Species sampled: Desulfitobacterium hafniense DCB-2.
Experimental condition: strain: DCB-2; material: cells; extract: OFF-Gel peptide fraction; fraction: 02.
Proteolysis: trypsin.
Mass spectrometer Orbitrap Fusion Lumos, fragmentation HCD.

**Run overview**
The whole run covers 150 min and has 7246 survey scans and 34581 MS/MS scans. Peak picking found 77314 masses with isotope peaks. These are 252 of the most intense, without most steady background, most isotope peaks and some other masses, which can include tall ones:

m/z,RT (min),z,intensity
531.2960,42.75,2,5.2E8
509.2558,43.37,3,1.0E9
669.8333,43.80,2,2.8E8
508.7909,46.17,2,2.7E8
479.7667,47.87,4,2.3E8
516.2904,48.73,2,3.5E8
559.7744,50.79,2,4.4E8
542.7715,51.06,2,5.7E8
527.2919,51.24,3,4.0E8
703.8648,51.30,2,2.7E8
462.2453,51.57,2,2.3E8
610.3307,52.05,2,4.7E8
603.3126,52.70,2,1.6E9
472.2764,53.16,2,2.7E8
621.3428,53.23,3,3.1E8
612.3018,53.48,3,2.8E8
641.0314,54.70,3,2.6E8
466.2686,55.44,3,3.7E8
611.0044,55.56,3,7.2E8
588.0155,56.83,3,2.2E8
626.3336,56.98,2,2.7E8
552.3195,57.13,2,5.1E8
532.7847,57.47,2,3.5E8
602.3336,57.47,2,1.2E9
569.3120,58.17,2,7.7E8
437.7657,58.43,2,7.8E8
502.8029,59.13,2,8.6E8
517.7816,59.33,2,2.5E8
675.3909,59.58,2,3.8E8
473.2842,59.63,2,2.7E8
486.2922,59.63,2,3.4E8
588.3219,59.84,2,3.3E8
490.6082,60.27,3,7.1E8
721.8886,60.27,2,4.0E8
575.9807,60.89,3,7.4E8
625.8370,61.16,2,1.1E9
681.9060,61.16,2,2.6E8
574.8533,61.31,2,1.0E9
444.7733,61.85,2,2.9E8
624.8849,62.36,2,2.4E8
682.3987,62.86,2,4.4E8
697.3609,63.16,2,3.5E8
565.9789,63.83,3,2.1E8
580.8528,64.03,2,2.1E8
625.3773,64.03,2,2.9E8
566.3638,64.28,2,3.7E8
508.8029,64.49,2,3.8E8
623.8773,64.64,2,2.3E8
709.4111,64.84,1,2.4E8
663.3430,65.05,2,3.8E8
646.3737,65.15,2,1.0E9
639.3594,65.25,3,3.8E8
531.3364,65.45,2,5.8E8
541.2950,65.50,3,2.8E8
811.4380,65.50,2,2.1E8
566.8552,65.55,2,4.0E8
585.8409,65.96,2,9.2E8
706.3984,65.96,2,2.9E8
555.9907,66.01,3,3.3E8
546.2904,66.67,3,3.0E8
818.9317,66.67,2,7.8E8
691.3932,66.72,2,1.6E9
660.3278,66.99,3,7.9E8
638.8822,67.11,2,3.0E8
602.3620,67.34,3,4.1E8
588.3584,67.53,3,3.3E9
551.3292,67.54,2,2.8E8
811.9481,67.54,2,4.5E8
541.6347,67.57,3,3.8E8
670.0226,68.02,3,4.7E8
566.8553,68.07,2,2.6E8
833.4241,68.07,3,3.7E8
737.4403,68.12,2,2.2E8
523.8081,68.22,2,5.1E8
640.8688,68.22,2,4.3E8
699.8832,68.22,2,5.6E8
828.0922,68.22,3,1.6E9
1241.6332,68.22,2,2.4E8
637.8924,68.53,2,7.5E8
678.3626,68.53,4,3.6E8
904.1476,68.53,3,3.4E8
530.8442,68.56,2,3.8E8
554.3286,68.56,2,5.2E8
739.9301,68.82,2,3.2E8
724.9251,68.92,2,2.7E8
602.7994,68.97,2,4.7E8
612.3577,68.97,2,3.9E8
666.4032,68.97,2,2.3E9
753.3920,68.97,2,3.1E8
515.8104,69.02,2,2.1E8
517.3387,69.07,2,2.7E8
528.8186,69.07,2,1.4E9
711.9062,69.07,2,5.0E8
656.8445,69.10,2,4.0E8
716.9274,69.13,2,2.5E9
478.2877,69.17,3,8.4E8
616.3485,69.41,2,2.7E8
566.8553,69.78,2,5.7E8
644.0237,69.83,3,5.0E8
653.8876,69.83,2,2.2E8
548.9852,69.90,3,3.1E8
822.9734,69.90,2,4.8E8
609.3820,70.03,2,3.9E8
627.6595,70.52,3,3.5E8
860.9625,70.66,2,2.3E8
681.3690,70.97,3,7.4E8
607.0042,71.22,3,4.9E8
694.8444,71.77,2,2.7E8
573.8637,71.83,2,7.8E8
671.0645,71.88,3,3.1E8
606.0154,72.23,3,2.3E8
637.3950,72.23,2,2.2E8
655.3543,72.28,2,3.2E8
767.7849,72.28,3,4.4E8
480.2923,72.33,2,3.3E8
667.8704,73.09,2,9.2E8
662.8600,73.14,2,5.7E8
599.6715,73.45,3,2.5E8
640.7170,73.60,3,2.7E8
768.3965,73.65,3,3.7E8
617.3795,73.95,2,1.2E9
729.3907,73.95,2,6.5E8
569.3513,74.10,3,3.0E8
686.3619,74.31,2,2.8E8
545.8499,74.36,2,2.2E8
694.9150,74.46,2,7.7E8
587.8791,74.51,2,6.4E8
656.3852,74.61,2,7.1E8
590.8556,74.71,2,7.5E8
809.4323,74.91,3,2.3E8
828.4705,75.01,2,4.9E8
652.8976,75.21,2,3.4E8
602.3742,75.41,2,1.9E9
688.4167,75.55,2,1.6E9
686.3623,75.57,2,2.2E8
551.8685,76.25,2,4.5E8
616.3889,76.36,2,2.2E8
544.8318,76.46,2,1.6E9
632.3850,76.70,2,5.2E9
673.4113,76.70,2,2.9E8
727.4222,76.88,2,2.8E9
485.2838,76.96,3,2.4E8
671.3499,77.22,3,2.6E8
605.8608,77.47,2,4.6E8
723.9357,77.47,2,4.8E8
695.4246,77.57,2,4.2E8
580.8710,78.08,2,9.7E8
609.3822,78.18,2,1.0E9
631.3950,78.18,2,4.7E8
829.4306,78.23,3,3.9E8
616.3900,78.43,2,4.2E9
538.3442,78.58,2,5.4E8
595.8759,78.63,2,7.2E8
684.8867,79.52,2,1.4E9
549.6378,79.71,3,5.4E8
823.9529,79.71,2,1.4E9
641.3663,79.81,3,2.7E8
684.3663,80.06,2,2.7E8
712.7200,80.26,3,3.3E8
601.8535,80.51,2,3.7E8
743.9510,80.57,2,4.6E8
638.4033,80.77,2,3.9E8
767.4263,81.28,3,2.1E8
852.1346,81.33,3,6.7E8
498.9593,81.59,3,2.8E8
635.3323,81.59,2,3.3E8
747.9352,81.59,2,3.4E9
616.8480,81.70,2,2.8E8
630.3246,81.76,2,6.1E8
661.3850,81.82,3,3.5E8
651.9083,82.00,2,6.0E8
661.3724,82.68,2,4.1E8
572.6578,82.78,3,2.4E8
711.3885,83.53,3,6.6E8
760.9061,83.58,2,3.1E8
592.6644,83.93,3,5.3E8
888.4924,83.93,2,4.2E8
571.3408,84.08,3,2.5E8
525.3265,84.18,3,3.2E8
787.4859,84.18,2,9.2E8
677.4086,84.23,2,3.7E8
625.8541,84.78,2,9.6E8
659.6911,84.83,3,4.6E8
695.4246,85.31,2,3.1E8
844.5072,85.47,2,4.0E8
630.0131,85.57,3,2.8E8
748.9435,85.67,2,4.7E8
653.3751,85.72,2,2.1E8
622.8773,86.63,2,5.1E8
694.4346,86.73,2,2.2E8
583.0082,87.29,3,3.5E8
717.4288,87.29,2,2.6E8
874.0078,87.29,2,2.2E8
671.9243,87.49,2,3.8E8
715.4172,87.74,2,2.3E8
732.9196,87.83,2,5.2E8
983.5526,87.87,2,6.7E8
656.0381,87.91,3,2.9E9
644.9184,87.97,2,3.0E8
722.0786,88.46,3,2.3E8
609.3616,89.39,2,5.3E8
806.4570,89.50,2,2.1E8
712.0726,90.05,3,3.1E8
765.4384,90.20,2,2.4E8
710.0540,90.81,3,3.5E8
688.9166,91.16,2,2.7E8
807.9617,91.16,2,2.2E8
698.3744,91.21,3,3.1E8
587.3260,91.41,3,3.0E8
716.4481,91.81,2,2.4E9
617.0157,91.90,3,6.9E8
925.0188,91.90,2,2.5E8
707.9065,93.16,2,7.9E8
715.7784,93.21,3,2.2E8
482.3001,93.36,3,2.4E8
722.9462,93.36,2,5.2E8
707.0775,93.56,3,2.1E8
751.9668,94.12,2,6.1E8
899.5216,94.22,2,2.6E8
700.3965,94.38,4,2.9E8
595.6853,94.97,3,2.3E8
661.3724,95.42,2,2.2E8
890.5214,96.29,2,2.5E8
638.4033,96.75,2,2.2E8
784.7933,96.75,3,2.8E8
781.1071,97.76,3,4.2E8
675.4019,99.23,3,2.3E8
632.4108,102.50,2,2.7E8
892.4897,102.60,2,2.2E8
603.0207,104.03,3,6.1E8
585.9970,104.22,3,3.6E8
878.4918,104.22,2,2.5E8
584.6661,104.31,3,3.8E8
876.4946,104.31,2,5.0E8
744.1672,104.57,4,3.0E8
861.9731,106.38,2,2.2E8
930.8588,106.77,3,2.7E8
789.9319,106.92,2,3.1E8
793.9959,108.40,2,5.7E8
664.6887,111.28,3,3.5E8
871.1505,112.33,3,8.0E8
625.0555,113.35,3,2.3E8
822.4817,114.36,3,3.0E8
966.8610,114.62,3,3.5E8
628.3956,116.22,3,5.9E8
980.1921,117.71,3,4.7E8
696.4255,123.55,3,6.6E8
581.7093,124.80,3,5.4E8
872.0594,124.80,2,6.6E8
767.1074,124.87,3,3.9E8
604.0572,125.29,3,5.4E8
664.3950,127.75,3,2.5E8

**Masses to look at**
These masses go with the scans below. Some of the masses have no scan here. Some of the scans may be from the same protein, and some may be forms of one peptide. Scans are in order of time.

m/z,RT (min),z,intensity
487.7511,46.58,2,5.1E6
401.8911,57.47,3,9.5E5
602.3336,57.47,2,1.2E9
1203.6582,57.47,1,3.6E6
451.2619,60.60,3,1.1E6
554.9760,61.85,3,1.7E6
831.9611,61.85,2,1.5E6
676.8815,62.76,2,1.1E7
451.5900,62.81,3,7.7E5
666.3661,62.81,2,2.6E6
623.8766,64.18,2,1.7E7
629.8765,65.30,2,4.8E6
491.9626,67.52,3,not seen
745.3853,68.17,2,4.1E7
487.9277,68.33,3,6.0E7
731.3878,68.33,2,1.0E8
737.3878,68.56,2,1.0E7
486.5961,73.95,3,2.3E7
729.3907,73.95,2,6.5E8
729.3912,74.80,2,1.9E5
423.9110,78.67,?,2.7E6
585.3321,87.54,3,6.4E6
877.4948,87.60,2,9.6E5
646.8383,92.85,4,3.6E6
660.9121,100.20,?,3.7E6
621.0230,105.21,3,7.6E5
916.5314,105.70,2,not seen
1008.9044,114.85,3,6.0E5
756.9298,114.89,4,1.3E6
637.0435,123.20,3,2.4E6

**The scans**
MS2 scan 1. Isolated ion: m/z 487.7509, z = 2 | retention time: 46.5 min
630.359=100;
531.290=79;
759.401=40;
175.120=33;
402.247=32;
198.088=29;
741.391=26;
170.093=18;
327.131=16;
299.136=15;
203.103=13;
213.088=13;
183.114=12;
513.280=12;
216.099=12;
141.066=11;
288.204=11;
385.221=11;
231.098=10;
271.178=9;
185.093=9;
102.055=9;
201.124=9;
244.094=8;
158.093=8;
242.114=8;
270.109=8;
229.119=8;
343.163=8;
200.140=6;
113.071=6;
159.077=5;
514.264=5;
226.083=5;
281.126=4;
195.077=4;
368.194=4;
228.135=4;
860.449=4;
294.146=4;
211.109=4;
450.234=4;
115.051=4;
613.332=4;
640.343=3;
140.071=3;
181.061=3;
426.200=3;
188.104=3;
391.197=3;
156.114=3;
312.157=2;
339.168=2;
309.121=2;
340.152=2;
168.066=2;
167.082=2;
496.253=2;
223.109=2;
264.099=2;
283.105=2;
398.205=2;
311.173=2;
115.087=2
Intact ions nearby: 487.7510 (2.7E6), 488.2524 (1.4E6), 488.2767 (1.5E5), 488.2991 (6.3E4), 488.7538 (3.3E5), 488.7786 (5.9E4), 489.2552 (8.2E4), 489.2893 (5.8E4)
Assignment: GGTEVENLR (99%)
Fragment assignments: y5 at 630.36, y4 at 531.29, y6 at 759.40, y1 at 175.12, y3 at 402.25, b3-H2O at 198.09, y6-H2O at 741.39, b4-H2O at 327.13, internal-TE-CO at 203.10, internal-TE-H2O at 213.09, y4-H2O at 513.28, b3 at 216.10, internal-GT-H2O at 141.07, y2 at 288.20, y3-NH3 at 385.22, internal-TE at 231.10, y2-NH3 at 271.18, imm. E at 102.06, internal-EV-CO at 201.12, internal-EN at 244.09, y1-NH3 at 158.09, internal-EV at 229.12, internal-VEN at 343.16, internal-NL-CO at 200.14, internal-GT at 159.08, y4-NH3 at 514.26, internal-EN-H2O at 226.08, internal-NL at 228.14, y7 at 860.45, internal-EV-H2O at 211.11, y8-H2O²⁺ at 450.23, b2 at 115.05, y5-NH3 at 613.33, b5-H2O at 426.20, a3 at 188.10

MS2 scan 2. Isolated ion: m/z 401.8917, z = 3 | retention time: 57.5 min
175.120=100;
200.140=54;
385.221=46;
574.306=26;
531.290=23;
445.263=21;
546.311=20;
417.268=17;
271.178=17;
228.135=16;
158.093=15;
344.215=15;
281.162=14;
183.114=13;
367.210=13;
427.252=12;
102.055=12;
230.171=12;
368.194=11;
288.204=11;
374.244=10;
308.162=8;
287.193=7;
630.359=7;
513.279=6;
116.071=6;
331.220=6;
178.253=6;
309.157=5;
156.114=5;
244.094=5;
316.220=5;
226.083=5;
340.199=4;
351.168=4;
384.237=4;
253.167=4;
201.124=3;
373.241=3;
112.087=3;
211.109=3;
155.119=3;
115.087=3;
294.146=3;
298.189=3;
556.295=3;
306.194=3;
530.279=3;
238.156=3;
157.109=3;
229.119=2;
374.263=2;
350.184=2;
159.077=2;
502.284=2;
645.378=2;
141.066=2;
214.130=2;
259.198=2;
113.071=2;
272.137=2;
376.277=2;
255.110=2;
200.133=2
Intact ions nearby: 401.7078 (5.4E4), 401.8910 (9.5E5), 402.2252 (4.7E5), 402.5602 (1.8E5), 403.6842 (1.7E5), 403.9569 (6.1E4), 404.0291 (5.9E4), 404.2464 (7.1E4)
Compared with scan 1, the neutral mass is about 229.17 Da heavier. Shared peaks include scan 1's y1, y2, y4 and y5. Shifted by that mass: scan 1's b2 to 344.22, b3 to 445.26.
Assignment: (tmt)-GGTEVENLR (99%)
Fragment assignments: y1 at 175.12, internal-NL-CO at 200.14, y3-NH3 at 385.22, b4 at 574.31, y4 at 531.29, b3 at 445.26, a4 at 546.31, a3 at 417.27, y2-NH3 at 271.18, internal-NL at 228.14, y1-NH3 at 158.09, b2 at 344.22, b3-H2O at 427.25, imm. E at 102.06, intact tag at 230.17, y2 at 288.20, b1 at 287.19, y5 at 630.36, y4-H2O at 513.28, internal-EN at 244.09, a2 at 316.22, internal-EN-H2O at 226.08, y3-H2O at 384.24, internal-EV-CO at 201.12, imm. R-NH3 at 112.09, internal-EV-H2O at 211.11, b4-H2O at 556.30, y1-H2O at 157.11, internal-EV at 229.12, internal-GT at 159.08, internal-GT-H2O at 141.07, a1 at 259.20

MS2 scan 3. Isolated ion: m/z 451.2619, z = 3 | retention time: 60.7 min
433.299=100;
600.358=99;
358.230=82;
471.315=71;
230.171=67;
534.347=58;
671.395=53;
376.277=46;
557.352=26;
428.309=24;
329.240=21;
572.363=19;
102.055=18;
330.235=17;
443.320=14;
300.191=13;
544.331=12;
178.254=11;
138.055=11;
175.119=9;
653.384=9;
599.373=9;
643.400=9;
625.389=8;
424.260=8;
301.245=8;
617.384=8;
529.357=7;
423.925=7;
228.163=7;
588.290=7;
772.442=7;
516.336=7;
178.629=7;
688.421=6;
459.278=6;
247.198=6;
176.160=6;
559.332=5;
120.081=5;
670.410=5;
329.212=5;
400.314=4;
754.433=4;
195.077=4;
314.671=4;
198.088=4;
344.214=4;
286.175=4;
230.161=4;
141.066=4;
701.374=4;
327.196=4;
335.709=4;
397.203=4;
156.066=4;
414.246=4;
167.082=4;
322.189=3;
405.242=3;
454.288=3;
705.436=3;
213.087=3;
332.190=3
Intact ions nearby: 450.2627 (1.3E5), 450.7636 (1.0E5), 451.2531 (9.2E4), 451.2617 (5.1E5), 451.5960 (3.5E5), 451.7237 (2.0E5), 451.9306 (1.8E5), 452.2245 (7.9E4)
Assignment: (tmt)-QLEAM(ox)TGK(tmt) (99%)
Fragment assignments: y2 at 433.30, b3 at 600.36, b1 at 358.23, b2 at 471.32, intact tag at 230.17, y3 at 534.35, b4 at 671.40, y1 at 376.28, a3 at 572.36, imm. E at 102.06, a1 at 330.24, a2 at 443.32, b4-H2O at 653.38, a4 at 643.40, y4-CH4SO at 617.38, y3-H2O at 516.34, y5-CH4SO at 688.42, b5-CH4SO at 754.43, b2-NH3 at 454.29, y4-H2O²⁺ at 332.19

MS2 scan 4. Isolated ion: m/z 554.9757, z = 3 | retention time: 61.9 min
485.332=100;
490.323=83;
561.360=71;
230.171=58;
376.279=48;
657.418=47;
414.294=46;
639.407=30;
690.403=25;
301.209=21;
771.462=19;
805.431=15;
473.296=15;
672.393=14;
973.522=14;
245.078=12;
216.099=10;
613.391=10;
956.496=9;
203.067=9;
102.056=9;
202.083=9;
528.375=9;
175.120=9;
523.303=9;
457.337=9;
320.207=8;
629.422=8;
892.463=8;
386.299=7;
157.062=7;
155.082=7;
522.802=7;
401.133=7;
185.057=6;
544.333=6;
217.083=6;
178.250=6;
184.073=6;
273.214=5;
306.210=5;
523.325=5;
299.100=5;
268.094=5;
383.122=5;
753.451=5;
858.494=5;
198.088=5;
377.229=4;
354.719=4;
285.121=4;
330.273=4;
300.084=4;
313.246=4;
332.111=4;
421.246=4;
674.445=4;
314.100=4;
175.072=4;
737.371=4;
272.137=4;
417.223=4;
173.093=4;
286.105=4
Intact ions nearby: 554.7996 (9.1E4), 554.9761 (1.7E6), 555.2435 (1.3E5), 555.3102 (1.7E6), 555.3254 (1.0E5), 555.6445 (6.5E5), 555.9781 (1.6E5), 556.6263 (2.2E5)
Assignment: (tmt)-ALAATNSDEANK(tmt) (99%)
Fragment assignments: b3 at 485.33, y2 at 490.32, y3 at 561.36, intact tag at 230.17, y1 at 376.28, b5 at 657.42, b2 at 414.29, b5-H2O at 639.41, y4 at 690.40, b1 at 301.21, b6 at 771.46, y5 at 805.43, y2-NH3 at 473.30, y4-H2O at 672.39, b8 at 973.52, internal-DE at 245.08, internal-TN at 216.10, b8-NH3 at 956.50, internal-SD at 203.07, imm. E at 102.06, internal-NS at 202.08, a3 at 457.34, a5 at 629.42, y6 at 892.46, a2 at 386.30, internal-AT-H2O at 155.08, internal-SD-H2O at 185.06, y3-NH3 at 544.33, internal-DE-CO at 217.08, internal-NS-H2O at 184.07, a1 at 273.21, b6-H2O at 753.45, b7 at 858.49, internal-TN-H2O at 198.09, internal-SDE at 332.11, internal-SDE-H2O at 314.10, internal-SD-CO at 175.07, internal-AT at 173.09

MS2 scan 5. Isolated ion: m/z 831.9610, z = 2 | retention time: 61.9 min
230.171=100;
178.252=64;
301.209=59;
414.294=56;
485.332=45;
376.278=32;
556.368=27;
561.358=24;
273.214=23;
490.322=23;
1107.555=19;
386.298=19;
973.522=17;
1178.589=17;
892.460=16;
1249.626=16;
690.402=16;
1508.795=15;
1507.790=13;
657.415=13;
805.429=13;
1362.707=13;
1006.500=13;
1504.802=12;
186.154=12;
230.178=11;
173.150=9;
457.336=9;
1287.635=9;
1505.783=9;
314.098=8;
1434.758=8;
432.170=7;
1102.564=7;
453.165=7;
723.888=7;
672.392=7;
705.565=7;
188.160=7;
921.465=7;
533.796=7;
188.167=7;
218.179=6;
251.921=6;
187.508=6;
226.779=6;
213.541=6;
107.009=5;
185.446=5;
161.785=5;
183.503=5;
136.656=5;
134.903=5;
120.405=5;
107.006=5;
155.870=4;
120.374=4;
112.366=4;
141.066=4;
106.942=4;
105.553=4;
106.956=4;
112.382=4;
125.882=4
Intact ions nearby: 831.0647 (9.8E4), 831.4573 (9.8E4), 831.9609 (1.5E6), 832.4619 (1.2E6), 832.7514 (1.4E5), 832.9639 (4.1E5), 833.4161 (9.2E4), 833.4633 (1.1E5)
The same neutral mass as scan 4, at another charge and at about the same time. Recurring here: that scan's b5, b8, y1, y2, y3, y4, y5 and y6.
Assignment: (tmt)-ALAATNSDEANK(tmt) (99%)
Fragment assignments: intact tag at 230.17, b1 at 301.21, b2 at 414.29, b3 at 485.33, y1 at 376.28, b4 at 556.37, y3 at 561.36, a1 at 273.21, y2 at 490.32, y8 at 1107.56, a2 at 386.30, b8 at 973.52, y9 at 1178.59, y6 at 892.46, y10 at 1249.63, y4 at 690.40, b5 at 657.42, y5 at 805.43, y11 at 1362.71, y7 at 1006.50, a3 at 457.34, b11 at 1287.64, b9 at 1102.56, y4-H2O at 672.39

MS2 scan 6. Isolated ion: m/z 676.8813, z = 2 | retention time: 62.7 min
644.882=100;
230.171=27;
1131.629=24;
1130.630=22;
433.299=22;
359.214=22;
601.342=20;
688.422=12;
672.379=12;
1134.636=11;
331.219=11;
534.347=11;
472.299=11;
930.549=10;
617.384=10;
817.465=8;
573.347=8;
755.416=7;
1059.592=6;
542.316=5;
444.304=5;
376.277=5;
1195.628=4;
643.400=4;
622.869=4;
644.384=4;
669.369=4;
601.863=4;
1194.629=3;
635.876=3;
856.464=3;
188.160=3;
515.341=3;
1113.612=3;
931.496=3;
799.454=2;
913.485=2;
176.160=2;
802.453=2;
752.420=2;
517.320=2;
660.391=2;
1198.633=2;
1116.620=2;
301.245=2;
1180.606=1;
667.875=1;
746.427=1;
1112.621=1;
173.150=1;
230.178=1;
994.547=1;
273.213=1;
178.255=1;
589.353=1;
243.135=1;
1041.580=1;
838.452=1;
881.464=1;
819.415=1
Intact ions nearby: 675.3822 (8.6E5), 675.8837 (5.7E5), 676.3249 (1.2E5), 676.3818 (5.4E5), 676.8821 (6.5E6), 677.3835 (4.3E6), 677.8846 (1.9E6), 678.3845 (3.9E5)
Compared with scan 3, this peptide measures about 0.98 Da heavier. Shared peaks include that scan's y1, y2 and y3. Moved by the same mass: scan 3's b1 to 359.21, b2 to 472.30, b3 to 601.34, b4 to 672.38.
Assignment: (tmt)-Q(deam)LEAM(ox)TGK(tmt) (99%)
Fragment assignments: p-CH4SO²⁺ at 644.88, intact tag at 230.17, y2 at 433.30, b1 at 359.21, b3 at 601.34, y5-CH4SO at 688.42, b4 at 672.38, a1 at 331.22, y3 at 534.35, b2 at 472.30, y7-CH4SO at 930.55, y4-CH4SO at 617.38, y6-CH4SO at 817.47, a3 at 573.35, b5-CH4SO at 755.42, a2 at 444.30, y1 at 376.28, a4 at 644.38, b6-CH4SO at 856.46, b7-CH4SO at 913.49, y5 at 752.42, y3-NH3 at 517.32, p-H2O²⁺ at 667.88, y7 at 994.55, y6 at 881.46, b5 at 819.42

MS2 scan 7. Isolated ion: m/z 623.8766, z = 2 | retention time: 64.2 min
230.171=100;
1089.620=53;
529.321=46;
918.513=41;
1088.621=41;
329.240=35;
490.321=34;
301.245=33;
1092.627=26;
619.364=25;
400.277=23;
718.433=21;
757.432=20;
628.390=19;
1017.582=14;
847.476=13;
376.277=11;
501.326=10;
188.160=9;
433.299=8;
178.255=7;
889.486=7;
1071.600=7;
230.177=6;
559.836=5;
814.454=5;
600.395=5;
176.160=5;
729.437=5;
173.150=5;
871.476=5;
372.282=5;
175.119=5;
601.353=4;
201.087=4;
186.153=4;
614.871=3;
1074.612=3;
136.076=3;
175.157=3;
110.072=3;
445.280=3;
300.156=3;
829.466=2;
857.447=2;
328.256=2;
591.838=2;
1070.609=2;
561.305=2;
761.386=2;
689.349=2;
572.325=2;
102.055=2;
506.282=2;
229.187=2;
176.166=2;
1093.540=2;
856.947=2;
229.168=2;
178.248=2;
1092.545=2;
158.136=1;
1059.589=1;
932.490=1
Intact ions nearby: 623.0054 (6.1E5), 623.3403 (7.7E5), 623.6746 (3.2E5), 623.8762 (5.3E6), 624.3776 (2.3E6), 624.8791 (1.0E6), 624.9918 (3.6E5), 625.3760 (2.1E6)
Assignment: (tmt)-VAQ(deam)VEGGK(tmt) (99%)
Fragment assignments: intact tag at 230.17, b3 at 529.32, y7 at 918.51, b1 at 329.24, y3 at 490.32, a1 at 301.25, y4 at 619.36, b2 at 400.28, y5 at 718.43, b5 at 757.43, b4 at 628.39, y6 at 847.48, y1 at 376.28, a3 at 501.33, y2 at 433.30, b6 at 814.45, a4 at 600.40, a5 at 729.44, b7 at 871.48, a2 at 372.28, y4-H2O at 601.35, internal-AQ(deam) at 201.09, p-H2O²⁺ at 614.87, internal-AQ(deam)V at 300.16, y6-H2O at 829.47, imm. E at 102.06

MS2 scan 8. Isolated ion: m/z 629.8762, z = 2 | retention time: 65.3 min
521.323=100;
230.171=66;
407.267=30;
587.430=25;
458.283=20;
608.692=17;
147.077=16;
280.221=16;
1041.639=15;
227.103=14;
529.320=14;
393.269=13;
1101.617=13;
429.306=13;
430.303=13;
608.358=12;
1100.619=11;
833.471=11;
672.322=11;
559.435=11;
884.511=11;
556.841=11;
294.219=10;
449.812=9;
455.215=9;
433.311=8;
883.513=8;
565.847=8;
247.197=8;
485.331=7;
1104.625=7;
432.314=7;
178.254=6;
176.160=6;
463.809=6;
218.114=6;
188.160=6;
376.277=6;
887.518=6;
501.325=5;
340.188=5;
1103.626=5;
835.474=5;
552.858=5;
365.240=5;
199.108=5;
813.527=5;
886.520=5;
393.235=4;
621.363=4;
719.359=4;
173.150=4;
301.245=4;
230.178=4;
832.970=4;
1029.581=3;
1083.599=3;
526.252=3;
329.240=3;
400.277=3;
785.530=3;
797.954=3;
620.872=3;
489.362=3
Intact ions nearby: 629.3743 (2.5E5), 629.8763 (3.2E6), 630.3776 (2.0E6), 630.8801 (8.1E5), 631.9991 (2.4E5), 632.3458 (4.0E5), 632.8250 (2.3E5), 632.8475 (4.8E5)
Assignment: (tmt)-K(tmt)PELDAQ (95%)
Fragment assignments: b5²⁺ at 521.32, intact tag at 230.17, b1 at 587.43, y1 at 147.08, b5 at 1041.64, y6 at 672.32, a1 at 559.44, b6²⁺ at 556.84, internal-PELD at 455.22, b4²⁺ at 463.81, y2 at 218.11, internal-PEL at 340.19, b3 at 813.53, p-NH3²⁺ at 621.36, internal-PELDA at 526.25, a3 at 785.53, p-H2O²⁺ at 620.87

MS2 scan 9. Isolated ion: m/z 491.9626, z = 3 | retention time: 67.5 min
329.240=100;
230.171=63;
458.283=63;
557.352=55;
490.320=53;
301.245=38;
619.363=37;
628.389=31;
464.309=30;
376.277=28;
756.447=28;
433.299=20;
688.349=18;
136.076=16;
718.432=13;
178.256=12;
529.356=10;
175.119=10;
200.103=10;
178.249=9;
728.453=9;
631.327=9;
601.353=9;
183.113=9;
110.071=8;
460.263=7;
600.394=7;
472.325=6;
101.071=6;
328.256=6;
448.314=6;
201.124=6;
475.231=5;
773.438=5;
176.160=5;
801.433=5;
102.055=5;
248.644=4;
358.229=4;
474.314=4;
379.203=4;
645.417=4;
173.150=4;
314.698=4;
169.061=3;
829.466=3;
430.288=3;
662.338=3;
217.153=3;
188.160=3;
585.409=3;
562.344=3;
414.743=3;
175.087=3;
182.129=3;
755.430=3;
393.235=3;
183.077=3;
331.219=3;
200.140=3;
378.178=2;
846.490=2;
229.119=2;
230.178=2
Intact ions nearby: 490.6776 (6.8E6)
Relative to scan 7, the neutral mass is about 227.13 Da heavier. The peaks in common include that scan's y1, y2, y3, y4 and y5. Shifted by that mass: that scan's b3 to 756.45 (b4 here).
Assignment: (tmt)-K(succ)VAQVEGGK(tmt) (90%)
Fragment assignments: intact tag at 230.17, b1 at 458.28, b2 at 557.35, y3 at 490.32, y4 at 619.36, b3 at 628.39, y1 at 376.28, b4 at 756.45, y2 at 433.30, y5 at 718.43, a2 at 529.36, internal-AQ at 200.10, a4 at 728.45, y4-H2O at 601.35, a3 at 600.39, imm. Q at 101.07, internal-VE-CO at 201.12, imm. E at 102.06, b3²⁺ at 314.70, y6-NH3 at 829.47, a1 at 430.29, y2²⁺ at 217.15, y6-H2O²⁺ at 414.74, y6 at 846.49, internal-VE at 229.12

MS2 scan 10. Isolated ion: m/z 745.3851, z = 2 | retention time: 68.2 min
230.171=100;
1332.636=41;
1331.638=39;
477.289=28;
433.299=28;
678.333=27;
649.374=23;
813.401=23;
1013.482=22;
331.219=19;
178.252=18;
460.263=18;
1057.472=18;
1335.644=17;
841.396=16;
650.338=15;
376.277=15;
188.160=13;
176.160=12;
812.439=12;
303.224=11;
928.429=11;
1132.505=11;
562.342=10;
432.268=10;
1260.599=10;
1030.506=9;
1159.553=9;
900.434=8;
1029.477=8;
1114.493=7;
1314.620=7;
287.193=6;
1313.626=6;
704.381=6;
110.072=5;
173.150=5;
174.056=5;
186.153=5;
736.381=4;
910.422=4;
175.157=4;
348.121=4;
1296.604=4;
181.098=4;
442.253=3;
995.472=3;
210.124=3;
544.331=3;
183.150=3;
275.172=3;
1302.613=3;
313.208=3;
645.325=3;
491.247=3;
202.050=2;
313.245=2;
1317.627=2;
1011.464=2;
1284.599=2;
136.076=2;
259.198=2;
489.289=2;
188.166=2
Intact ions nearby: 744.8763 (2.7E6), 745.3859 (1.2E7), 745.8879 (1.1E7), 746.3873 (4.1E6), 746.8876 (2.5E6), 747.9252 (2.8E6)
Assignment: (tmt)-TEW(diox)YSEGK(tmt) (90%)
Fragment assignments: intact tag at 230.17, y2 at 433.30, b3 at 678.33, y4 at 649.37, a4 at 813.40, y6-NH3 at 1013.48, b1 at 331.22, b2 at 460.26, b6 at 1057.47, b4 at 841.40, a3 at 650.34, y1 at 376.28, y5 at 812.44, a1 at 303.22, b5 at 928.43, y3 at 562.34, a2 at 432.27, y6 at 1030.51, y7 at 1159.55, a5 at 900.43, a6 at 1029.48, b7 at 1114.49, p-H2O²⁺ at 736.38, b5-H2O at 910.42, internal-EW(diox) at 348.12, b2-H2O at 442.25, y3-H2O at 544.33, imm. Y at 136.08

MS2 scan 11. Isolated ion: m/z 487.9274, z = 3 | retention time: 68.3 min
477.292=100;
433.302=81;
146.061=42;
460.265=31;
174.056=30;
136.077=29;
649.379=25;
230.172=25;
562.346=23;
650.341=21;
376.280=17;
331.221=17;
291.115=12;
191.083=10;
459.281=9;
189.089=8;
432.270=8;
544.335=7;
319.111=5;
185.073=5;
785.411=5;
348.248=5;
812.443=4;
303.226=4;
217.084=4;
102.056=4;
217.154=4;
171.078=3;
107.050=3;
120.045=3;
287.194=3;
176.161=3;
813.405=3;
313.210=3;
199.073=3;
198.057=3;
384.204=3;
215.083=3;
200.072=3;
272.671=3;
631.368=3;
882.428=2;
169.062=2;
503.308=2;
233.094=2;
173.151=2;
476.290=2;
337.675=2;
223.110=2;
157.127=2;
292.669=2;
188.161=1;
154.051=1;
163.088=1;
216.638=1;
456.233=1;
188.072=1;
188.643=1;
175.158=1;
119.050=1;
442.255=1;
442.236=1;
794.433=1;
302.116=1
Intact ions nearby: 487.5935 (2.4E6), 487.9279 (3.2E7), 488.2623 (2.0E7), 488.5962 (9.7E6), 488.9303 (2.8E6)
Compared with scan 10, the neutral mass is about 28.00 Da lighter. Recurring here: scan 10's b1, b2, y1, y2, y3, y4 and y5. Shifted by that mass: scan 10's b3 to 650.34, b4 to 813.41.
Assignment: (tmt)-TEW(kyn)YSEGK(tmt) (90%)
Fragment assignments: y2 at 433.30, b2 at 460.27, imm. Y at 136.08, y4 at 649.38, intact tag at 230.17, y3 at 562.35, b3 at 650.34, y1 at 376.28, b1 at 331.22, internal-SE-CO at 189.09, a2 at 432.27, y3-H2O at 544.34, a4 at 785.41, y5 at 812.44, a1 at 303.23, internal-SE at 217.08, imm. E at 102.06, y2²⁺ at 217.15, b4 at 813.41, internal-SE-H2O at 199.07, y3-H2O²⁺ at 272.67, y4-H2O at 631.37, b5-H2O at 882.43, y1²⁺ at 188.64, b2-H2O at 442.26, y5-H2O at 794.43

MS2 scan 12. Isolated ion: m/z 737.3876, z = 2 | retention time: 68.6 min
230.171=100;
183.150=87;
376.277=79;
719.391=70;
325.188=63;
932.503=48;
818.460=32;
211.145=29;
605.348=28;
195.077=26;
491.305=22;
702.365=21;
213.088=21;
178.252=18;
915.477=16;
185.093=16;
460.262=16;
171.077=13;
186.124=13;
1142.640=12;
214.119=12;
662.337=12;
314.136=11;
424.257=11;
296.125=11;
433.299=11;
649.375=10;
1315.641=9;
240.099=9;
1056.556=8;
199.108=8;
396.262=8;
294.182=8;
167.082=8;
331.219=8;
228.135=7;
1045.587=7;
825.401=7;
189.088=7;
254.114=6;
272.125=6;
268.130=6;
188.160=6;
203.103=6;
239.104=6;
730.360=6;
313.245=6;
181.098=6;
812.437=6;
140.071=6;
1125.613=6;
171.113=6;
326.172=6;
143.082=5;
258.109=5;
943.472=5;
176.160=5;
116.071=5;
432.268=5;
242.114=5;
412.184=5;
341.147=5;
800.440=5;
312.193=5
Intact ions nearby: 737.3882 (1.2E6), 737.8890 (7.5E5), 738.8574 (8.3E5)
Against scan 11, this peptide measures about 12.00 Da heavier. Shared peaks include scan 11's b1, b2, y1, y2, y4 and y5. Moved by the same mass: scan 11's b3 to 662.34, b4 to 825.40.
Assignment: (tmt)-TEW(ox)YSEGK(tmt) (90%)
Fragment assignments: intact tag at 230.17, y1 at 376.28, y4²⁺ at 325.19, b2 at 460.26, b3 at 662.34, y2 at 433.30, y4 at 649.38, b1 at 331.22, b4 at 825.40, y5 at 812.44, a2 at 432.27

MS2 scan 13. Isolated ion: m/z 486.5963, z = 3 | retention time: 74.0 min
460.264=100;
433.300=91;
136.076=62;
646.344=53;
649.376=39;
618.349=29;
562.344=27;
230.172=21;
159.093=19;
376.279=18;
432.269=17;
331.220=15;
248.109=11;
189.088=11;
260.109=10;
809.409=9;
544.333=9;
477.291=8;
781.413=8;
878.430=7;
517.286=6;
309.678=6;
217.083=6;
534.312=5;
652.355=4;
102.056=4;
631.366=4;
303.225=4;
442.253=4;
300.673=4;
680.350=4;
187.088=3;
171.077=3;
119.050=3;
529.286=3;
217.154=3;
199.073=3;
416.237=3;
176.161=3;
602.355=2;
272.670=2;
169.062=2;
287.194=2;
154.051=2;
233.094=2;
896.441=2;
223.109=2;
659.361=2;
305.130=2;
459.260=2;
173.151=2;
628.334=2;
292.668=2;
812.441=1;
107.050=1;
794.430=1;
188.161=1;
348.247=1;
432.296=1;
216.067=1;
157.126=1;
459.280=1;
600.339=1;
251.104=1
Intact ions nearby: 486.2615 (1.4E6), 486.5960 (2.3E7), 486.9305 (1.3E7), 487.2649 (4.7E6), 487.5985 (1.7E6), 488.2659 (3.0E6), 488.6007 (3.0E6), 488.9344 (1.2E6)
Relative to scan 11, the neutral mass is about 3.99 Da lighter. Recurring here: that scan's b1, b2, y1, y2, y2²⁺, y3, y4 and y5. Shifted by that mass: scan 11's b3 to 646.34, b4 to 809.41.
Assignment: (tmt)-TEWYSEGK(tmt) (99%)
Fragment assignments: b2 at 460.26, y2 at 433.30, imm. Y at 136.08, b3 at 646.34, y4 at 649.38, a3 at 618.35, y3 at 562.34, intact tag at 230.17, imm. W at 159.09, y1 at 376.28, a2 at 432.27, b1 at 331.22, internal-SE-CO at 189.09, b4 at 809.41, y3-H2O at 544.33, a4 at 781.41, b5-H2O at 878.43, internal-SE at 217.08, imm. E at 102.06, y4-H2O at 631.37, a1 at 303.23, b2-H2O at 442.25, y2²⁺ at 217.15, internal-SE-H2O at 199.07, y3-H2O²⁺ at 272.67, internal-YS-H2O at 233.09, b5 at 896.44, internal-YS-CO at 223.11, b3-H2O at 628.33, y5 at 812.44, y5-H2O at 794.43, internal-YS at 251.10

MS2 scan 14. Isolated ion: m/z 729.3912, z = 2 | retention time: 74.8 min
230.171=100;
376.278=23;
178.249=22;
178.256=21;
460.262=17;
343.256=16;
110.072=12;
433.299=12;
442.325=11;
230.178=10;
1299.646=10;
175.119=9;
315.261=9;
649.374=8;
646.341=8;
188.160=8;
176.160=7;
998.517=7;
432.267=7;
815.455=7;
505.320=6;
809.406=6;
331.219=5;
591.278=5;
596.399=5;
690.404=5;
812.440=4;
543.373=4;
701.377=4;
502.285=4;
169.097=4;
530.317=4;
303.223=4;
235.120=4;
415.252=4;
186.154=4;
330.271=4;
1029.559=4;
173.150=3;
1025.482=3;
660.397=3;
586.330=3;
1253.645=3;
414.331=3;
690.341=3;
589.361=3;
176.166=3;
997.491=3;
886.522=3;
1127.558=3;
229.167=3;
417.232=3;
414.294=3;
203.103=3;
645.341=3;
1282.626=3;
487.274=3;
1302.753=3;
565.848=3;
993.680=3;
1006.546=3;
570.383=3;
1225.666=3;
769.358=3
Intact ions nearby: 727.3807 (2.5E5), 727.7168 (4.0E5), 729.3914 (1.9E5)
The same neutral mass as scan 13, in a different charge state. Recurring here: that scan's b1, b2, b3, b4, y1, y2, y4 and y5.
Assignment: (tmt)-TEWYSEGK(tmt) (99%)
Fragment assignments: intact tag at 230.17, y1 at 376.28, b2 at 460.26, y2 at 433.30, y4 at 649.37, b3 at 646.34, y6 at 998.52, a2 at 432.27, b4 at 809.41, b1 at 331.22, y5 at 812.44, a1 at 303.22, b6 at 1025.48, a6 at 997.49, y7 at 1127.56

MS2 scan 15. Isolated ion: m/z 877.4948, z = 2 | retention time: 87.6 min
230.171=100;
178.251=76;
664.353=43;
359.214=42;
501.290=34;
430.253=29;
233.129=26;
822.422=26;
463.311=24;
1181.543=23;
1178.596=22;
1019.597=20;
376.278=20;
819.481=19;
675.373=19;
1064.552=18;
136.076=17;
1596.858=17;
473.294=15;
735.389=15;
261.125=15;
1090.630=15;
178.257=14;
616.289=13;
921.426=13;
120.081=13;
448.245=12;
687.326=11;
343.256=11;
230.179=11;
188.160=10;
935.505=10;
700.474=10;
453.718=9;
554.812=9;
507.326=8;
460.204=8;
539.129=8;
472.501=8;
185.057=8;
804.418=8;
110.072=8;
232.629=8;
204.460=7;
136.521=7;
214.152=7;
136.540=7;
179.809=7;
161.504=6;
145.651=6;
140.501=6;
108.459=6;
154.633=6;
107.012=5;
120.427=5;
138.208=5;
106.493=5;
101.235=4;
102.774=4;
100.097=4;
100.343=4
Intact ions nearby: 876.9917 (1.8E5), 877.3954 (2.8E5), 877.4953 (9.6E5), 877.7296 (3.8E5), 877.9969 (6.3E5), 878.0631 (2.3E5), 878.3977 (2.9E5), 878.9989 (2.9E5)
Assignment: (tmt)-EAAYASLENLSK(tmt) (99%)
Fragment assignments: intact tag at 230.17, b4 at 664.35, b1 at 359.21, b3 at 501.29, b2 at 430.25, b6 at 822.42, y2 at 463.31, b9 at 1178.60, y7 at 1019.60, y1 at 376.28, y5 at 819.48, b8 at 1064.55, imm. Y at 136.08, a3 at 473.29, b5 at 735.39, y8 at 1090.63, b7 at 935.51, b6-H2O at 804.42

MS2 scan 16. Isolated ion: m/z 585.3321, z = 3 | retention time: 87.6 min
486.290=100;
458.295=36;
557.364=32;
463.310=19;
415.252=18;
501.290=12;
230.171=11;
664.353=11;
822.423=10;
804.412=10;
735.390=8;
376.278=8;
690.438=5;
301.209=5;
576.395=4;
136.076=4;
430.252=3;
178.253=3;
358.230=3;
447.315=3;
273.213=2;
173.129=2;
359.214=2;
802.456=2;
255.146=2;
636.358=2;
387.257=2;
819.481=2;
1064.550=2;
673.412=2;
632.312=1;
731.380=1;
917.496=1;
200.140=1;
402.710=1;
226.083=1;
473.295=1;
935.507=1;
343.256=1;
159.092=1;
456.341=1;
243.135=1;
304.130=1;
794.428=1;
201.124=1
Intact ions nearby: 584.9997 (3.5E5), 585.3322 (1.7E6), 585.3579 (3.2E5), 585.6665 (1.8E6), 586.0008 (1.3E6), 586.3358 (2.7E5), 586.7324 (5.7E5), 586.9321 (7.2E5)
The same neutral mass as scan 15, in a different charge state and at about the same time. Shared peaks include scan 15's b4, b5, b6, b7, b8, y1, y2 and y5.
Assignment: (tmt)-EAAYASLENLSK(tmt) (99%)
Fragment assignments: y2 at 463.31, b3 at 501.29, intact tag at 230.17, b4 at 664.35, b6 at 822.42, b6-H2O at 804.41, b5 at 735.39, y1 at 376.28, y4 at 690.44, y3 at 576.40, imm. Y at 136.08, b2 at 430.25, b1 at 359.21, y5-NH3 at 802.46, a4 at 636.36, y5 at 819.48, b8 at 1064.55, y4-NH3 at 673.41, b7-H2O at 917.50, a3 at 473.30, b7 at 935.51, a6 at 794.43

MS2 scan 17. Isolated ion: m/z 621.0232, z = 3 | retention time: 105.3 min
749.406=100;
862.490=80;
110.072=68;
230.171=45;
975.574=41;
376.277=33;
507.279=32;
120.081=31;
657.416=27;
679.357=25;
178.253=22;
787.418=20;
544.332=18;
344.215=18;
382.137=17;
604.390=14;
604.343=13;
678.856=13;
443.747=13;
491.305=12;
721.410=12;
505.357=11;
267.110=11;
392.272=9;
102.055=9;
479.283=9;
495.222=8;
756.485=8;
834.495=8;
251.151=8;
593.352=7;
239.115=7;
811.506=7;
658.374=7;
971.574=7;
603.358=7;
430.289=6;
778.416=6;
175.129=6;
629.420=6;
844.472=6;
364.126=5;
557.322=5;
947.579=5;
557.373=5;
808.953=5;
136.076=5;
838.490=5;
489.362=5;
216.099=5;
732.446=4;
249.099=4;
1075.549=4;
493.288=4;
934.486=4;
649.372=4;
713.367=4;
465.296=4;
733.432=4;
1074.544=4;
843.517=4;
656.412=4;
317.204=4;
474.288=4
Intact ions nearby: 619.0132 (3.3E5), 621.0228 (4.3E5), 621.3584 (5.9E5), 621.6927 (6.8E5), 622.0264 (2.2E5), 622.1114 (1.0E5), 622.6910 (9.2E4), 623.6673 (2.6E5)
Assignment: (tmt)-NYLELLH(ox)EDLK(tmt) (90%)
Fragment assignments: b4 at 749.41, b5 at 862.49, imm. H at 110.07, intact tag at 230.17, b6 at 975.57, y1 at 376.28, b2 at 507.28, b1 at 344.22, y3 at 604.39, y5²⁺ at 443.75, a4 at 721.41, imm. E at 102.06, a2 at 479.28, a5 at 834.50, b5-H2O at 844.47, a6 at 947.58, imm. Y at 136.08, y2 at 489.36, y4 at 733.43

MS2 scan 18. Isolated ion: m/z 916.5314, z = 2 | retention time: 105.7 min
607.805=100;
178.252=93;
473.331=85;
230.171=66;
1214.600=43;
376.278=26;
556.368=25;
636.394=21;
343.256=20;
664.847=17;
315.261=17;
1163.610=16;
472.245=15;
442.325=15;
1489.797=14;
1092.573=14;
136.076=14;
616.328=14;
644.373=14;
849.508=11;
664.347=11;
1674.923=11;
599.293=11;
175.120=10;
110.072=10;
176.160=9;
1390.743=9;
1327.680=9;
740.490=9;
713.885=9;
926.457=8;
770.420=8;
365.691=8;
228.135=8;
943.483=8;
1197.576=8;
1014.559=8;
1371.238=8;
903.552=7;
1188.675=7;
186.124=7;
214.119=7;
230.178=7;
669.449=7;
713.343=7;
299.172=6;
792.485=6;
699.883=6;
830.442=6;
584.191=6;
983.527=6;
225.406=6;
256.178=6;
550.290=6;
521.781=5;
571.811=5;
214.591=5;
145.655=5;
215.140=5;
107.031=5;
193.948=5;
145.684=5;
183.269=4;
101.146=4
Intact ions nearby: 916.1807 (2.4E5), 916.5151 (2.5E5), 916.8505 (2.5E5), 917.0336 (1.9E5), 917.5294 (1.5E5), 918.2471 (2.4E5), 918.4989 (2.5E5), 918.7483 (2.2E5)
Assignment: (tmt)-LVNIAYVGEGEVLAR (99%)
Fragment assignments: intact tag at 230.17, b3 at 556.37, b1 at 343.26, a1 at 315.26, y11 at 1163.61, b2 at 442.33, y14 at 1489.80, y10 at 1092.57, imm. Y at 136.08, y6 at 644.37, y1 at 175.12, y13 at 1390.74, b5 at 740.49, b6 at 903.55, b9 at 1188.68, b4 at 669.45, internal-NIA at 299.17, y8 at 830.44

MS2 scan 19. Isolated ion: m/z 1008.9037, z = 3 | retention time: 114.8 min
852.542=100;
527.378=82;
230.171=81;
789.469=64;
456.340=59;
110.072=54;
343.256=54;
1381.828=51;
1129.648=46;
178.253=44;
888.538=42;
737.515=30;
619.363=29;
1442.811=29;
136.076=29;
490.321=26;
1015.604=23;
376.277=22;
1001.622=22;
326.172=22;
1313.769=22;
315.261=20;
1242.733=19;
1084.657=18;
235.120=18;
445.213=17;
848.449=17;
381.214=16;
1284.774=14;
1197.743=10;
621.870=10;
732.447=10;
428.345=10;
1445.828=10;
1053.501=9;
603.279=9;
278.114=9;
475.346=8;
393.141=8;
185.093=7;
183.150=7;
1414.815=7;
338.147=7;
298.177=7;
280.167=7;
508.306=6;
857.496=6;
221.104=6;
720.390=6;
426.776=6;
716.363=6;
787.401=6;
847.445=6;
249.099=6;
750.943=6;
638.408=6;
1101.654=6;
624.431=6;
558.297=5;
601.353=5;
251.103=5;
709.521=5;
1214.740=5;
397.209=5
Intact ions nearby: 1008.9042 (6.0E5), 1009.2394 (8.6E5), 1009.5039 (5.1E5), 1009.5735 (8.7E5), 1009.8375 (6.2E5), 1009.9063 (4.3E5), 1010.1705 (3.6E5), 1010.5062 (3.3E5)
Assignment: (tmt)-LIAPIDYNLAEHPSLM(ox)IVGIENK(tmt) (99%)
Fragment assignments: b6 at 852.54, b3 at 527.38, intact tag at 230.17, y5 at 789.47, b2 at 456.34, imm. H at 110.07, b1 at 343.26, y11-CH4SO at 1381.83, b8 at 1129.65, y6 at 888.54, b5 at 737.52, y3 at 619.36, b11 at 1442.81, imm. Y at 136.08, y2 at 490.32, b7 at 1015.60, y1 at 376.28, y7 at 1001.62, internal-PID at 326.17, b10 at 1313.77, a1 at 315.26, b9 at 1242.73, y8-CH4SO at 1084.66, internal-HP at 235.12, internal-PSLM(ox) at 445.21, y10-CH4SO at 1284.77, y9-CH4SO at 1197.74, y4 at 732.45, a2 at 428.35, y11 at 1445.83, internal-PIDYN at 603.28, internal-YN at 278.11, internal-DYN at 393.14, internal-PS at 185.09, a11 at 1414.82, internal-AEH at 338.15, internal-PSL at 298.18, internal-PSL-H2O at 280.17, internal-PIDYNL at 716.36, a8 at 1101.65, b4 at 624.43, internal-PSLM(ox)I at 558.30, y3-H2O at 601.35, a5 at 709.52, a9 at 1214.74, internal-APID at 397.21

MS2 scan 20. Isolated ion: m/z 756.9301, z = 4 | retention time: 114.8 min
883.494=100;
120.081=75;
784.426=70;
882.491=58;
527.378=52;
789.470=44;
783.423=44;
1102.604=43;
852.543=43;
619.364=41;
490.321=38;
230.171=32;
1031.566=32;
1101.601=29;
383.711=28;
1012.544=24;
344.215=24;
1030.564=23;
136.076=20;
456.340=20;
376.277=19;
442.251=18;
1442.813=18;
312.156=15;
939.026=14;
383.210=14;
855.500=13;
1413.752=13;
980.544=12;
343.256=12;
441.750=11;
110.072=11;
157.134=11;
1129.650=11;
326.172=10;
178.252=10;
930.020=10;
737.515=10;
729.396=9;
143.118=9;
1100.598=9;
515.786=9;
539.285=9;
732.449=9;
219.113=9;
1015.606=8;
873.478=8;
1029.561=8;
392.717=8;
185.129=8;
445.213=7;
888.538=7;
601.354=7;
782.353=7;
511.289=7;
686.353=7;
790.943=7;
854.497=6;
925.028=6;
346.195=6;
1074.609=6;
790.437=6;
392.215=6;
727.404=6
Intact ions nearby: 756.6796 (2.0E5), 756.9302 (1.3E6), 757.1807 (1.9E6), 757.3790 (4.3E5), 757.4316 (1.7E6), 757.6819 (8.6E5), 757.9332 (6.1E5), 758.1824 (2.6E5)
The same neutral mass as scan 19, in a different charge state and at about the same time. Shared peaks include scan 19's b8, b11, y1, y2, y3, y4, y5 and y6.
Assignment: (tmt)-LIAPIDYNLAEHPSLM(ox)IVGIENK(tmt) (99%)
Fragment assignments: b14²⁺ at 882.49, b3 at 527.38, y5 at 789.47, b6 at 852.54, y3 at 619.36, y2 at 490.32, intact tag at 230.17, b16²⁺ at 1012.54, imm. Y at 136.08, b2 at 456.34, y1 at 376.28, b11 at 1442.81, b15²⁺ at 939.03, b1 at 343.26, imm. H at 110.07, internal-IA-CO at 157.13, b8 at 1129.65, internal-PID at 326.17, b15-H2O²⁺ at 930.02, b5 at 737.52, y4 at 732.45, b7 at 1015.61, b14-H2O²⁺ at 873.48, internal-IA at 185.13, internal-PSLM(ox) at 445.21, y6 at 888.54, y3-H2O at 601.35, b12²⁺ isotope at 790.94, b12²⁺ at 790.44

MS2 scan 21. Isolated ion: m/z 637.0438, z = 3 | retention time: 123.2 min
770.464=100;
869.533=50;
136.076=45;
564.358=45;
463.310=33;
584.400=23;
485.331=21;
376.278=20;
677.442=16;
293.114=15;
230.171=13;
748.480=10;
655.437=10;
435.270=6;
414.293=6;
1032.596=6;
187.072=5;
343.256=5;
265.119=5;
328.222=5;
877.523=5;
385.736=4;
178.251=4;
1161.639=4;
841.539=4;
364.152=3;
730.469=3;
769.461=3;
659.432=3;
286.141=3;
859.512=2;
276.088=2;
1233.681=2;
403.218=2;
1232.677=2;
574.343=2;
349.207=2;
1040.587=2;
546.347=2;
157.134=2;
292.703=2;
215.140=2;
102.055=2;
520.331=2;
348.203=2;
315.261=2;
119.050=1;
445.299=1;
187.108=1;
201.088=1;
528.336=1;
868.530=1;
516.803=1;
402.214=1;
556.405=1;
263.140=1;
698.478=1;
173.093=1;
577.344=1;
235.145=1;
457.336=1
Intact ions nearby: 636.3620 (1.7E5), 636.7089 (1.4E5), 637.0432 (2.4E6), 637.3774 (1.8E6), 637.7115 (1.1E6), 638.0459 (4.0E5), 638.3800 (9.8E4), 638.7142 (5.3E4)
Assignment: (tmt)-LAAVADVYEALTSK(tmt) (99%)
Fragment assignments: b6 at 770.46, b7 at 869.53, imm. Y at 136.08, y3 at 564.36, y2 at 463.31, b4 at 584.40, b3 at 485.33, y1 at 376.28, y4 at 677.44, internal-YE at 293.11, intact tag at 230.17, y5 at 748.48, b5 at 655.44, b2 at 414.29, b8 at 1032.60, internal-AD at 187.07, b1 at 343.26, internal-YE-CO at 265.12, y6 at 877.52, b9 at 1161.64, a7 at 841.54, internal-YEA at 364.15, y5-H2O at 730.47, y4-H2O at 659.43, internal-VAD at 286.14, y6-H2O at 859.51, b10 isotope at 1233.68, b10 at 1232.68, y7 at 1040.59, y3-H2O at 546.35, internal-LT at 215.14, imm. E at 102.06, a1 at 315.26, y2-H2O at 445.30, internal-EA at 201.09, a4 at 556.41, internal-VY at 263.14, internal-EA-CO at 173.09, internal-VY-CO at 235.15, a3 at 457.34

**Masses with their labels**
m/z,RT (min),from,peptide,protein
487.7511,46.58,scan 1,GGTEVENLR,rpsC
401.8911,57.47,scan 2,(tmt)-GGTEVENLR,rpsC
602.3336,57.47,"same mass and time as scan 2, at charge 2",(tmt)-GGTEVENLR,rpsC
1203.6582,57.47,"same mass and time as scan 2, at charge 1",(tmt)-GGTEVENLR,rpsC
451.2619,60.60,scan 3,(tmt)-QLEAM(ox)TGK(tmt),rpsC
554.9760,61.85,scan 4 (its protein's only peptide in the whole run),(tmt)-ALAATNSDEANK(tmt),Extracellular solute-binding protein family 5 (B8FV68) (rests on one peptide)
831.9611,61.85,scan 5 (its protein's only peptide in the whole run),(tmt)-ALAATNSDEANK(tmt),Extracellular solute-binding protein family 5 (B8FV68) (rests on one peptide)
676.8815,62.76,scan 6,(tmt)-Q(deam)LEAM(ox)TGK(tmt),rpsC
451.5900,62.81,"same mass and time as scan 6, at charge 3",(tmt)-Q(deam)LEAM(ox)TGK(tmt),rpsC
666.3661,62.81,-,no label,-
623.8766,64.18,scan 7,(tmt)-VAQ(deam)VEGGK(tmt),rpsC
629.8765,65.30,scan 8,(tmt)-K(tmt)PELDAQ,rpsC
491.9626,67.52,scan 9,(tmt)-K(succ)VAQVEGGK(tmt),rpsC
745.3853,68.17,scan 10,(tmt)-TEW(diox)YSEGK(tmt),rpsC
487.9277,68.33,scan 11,(tmt)-TEW(kyn)YSEGK(tmt),rpsC
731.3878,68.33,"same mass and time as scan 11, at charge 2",(tmt)-TEW(kyn)YSEGK(tmt),rpsC
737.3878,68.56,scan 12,(tmt)-TEW(ox)YSEGK(tmt),rpsC
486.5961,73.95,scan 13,(tmt)-TEWYSEGK(tmt),rpsC
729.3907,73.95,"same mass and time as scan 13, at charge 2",(tmt)-TEWYSEGK(tmt),rpsC
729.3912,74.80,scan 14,(tmt)-TEWYSEGK(tmt),rpsC
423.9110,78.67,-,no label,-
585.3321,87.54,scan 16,(tmt)-EAAYASLENLSK(tmt),Metal dependent phosphohydrolase (B8G2K4)
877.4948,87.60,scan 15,(tmt)-EAAYASLENLSK(tmt),Metal dependent phosphohydrolase (B8G2K4)
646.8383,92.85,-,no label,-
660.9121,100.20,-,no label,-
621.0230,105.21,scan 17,(tmt)-NYLELLH(ox)EDLK(tmt),rpsC
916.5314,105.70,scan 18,(tmt)-LVNIAYVGEGEVLAR,Metal dependent phosphohydrolase (B8G2K4)
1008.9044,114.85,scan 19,(tmt)-LIAPIDYNLAEHPSLM(ox)IVGIENK(tmt),Metal dependent phosphohydrolase (B8G2K4)
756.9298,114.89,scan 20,(tmt)-LIAPIDYNLAEHPSLM(ox)IVGIENK(tmt),Metal dependent phosphohydrolase (B8G2K4)
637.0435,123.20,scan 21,(tmt)-LAAVADVYEALTSK(tmt),Metal dependent phosphohydrolase (B8G2K4)

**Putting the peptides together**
- Scans 1, 2, 3, 6, 7, 8, 9, 10, 11, 12, 13, 14 and 17: 7 peptides of Small ribosomal subunit protein uS3 (rpsC, B8G1X2). These scans cover residues 27-37, 79-87, 89-96, 107-113, 164-171 and 211-219 of its 219 residues.
- Scans 15, 16, 18, 19, 20 and 21: 4 peptides of Metal dependent phosphohydrolase (Dhaf_3336, B8G2K4). These scans cover residues 3-17, 72-83, 242-255 and 334-356 of its 356 residues.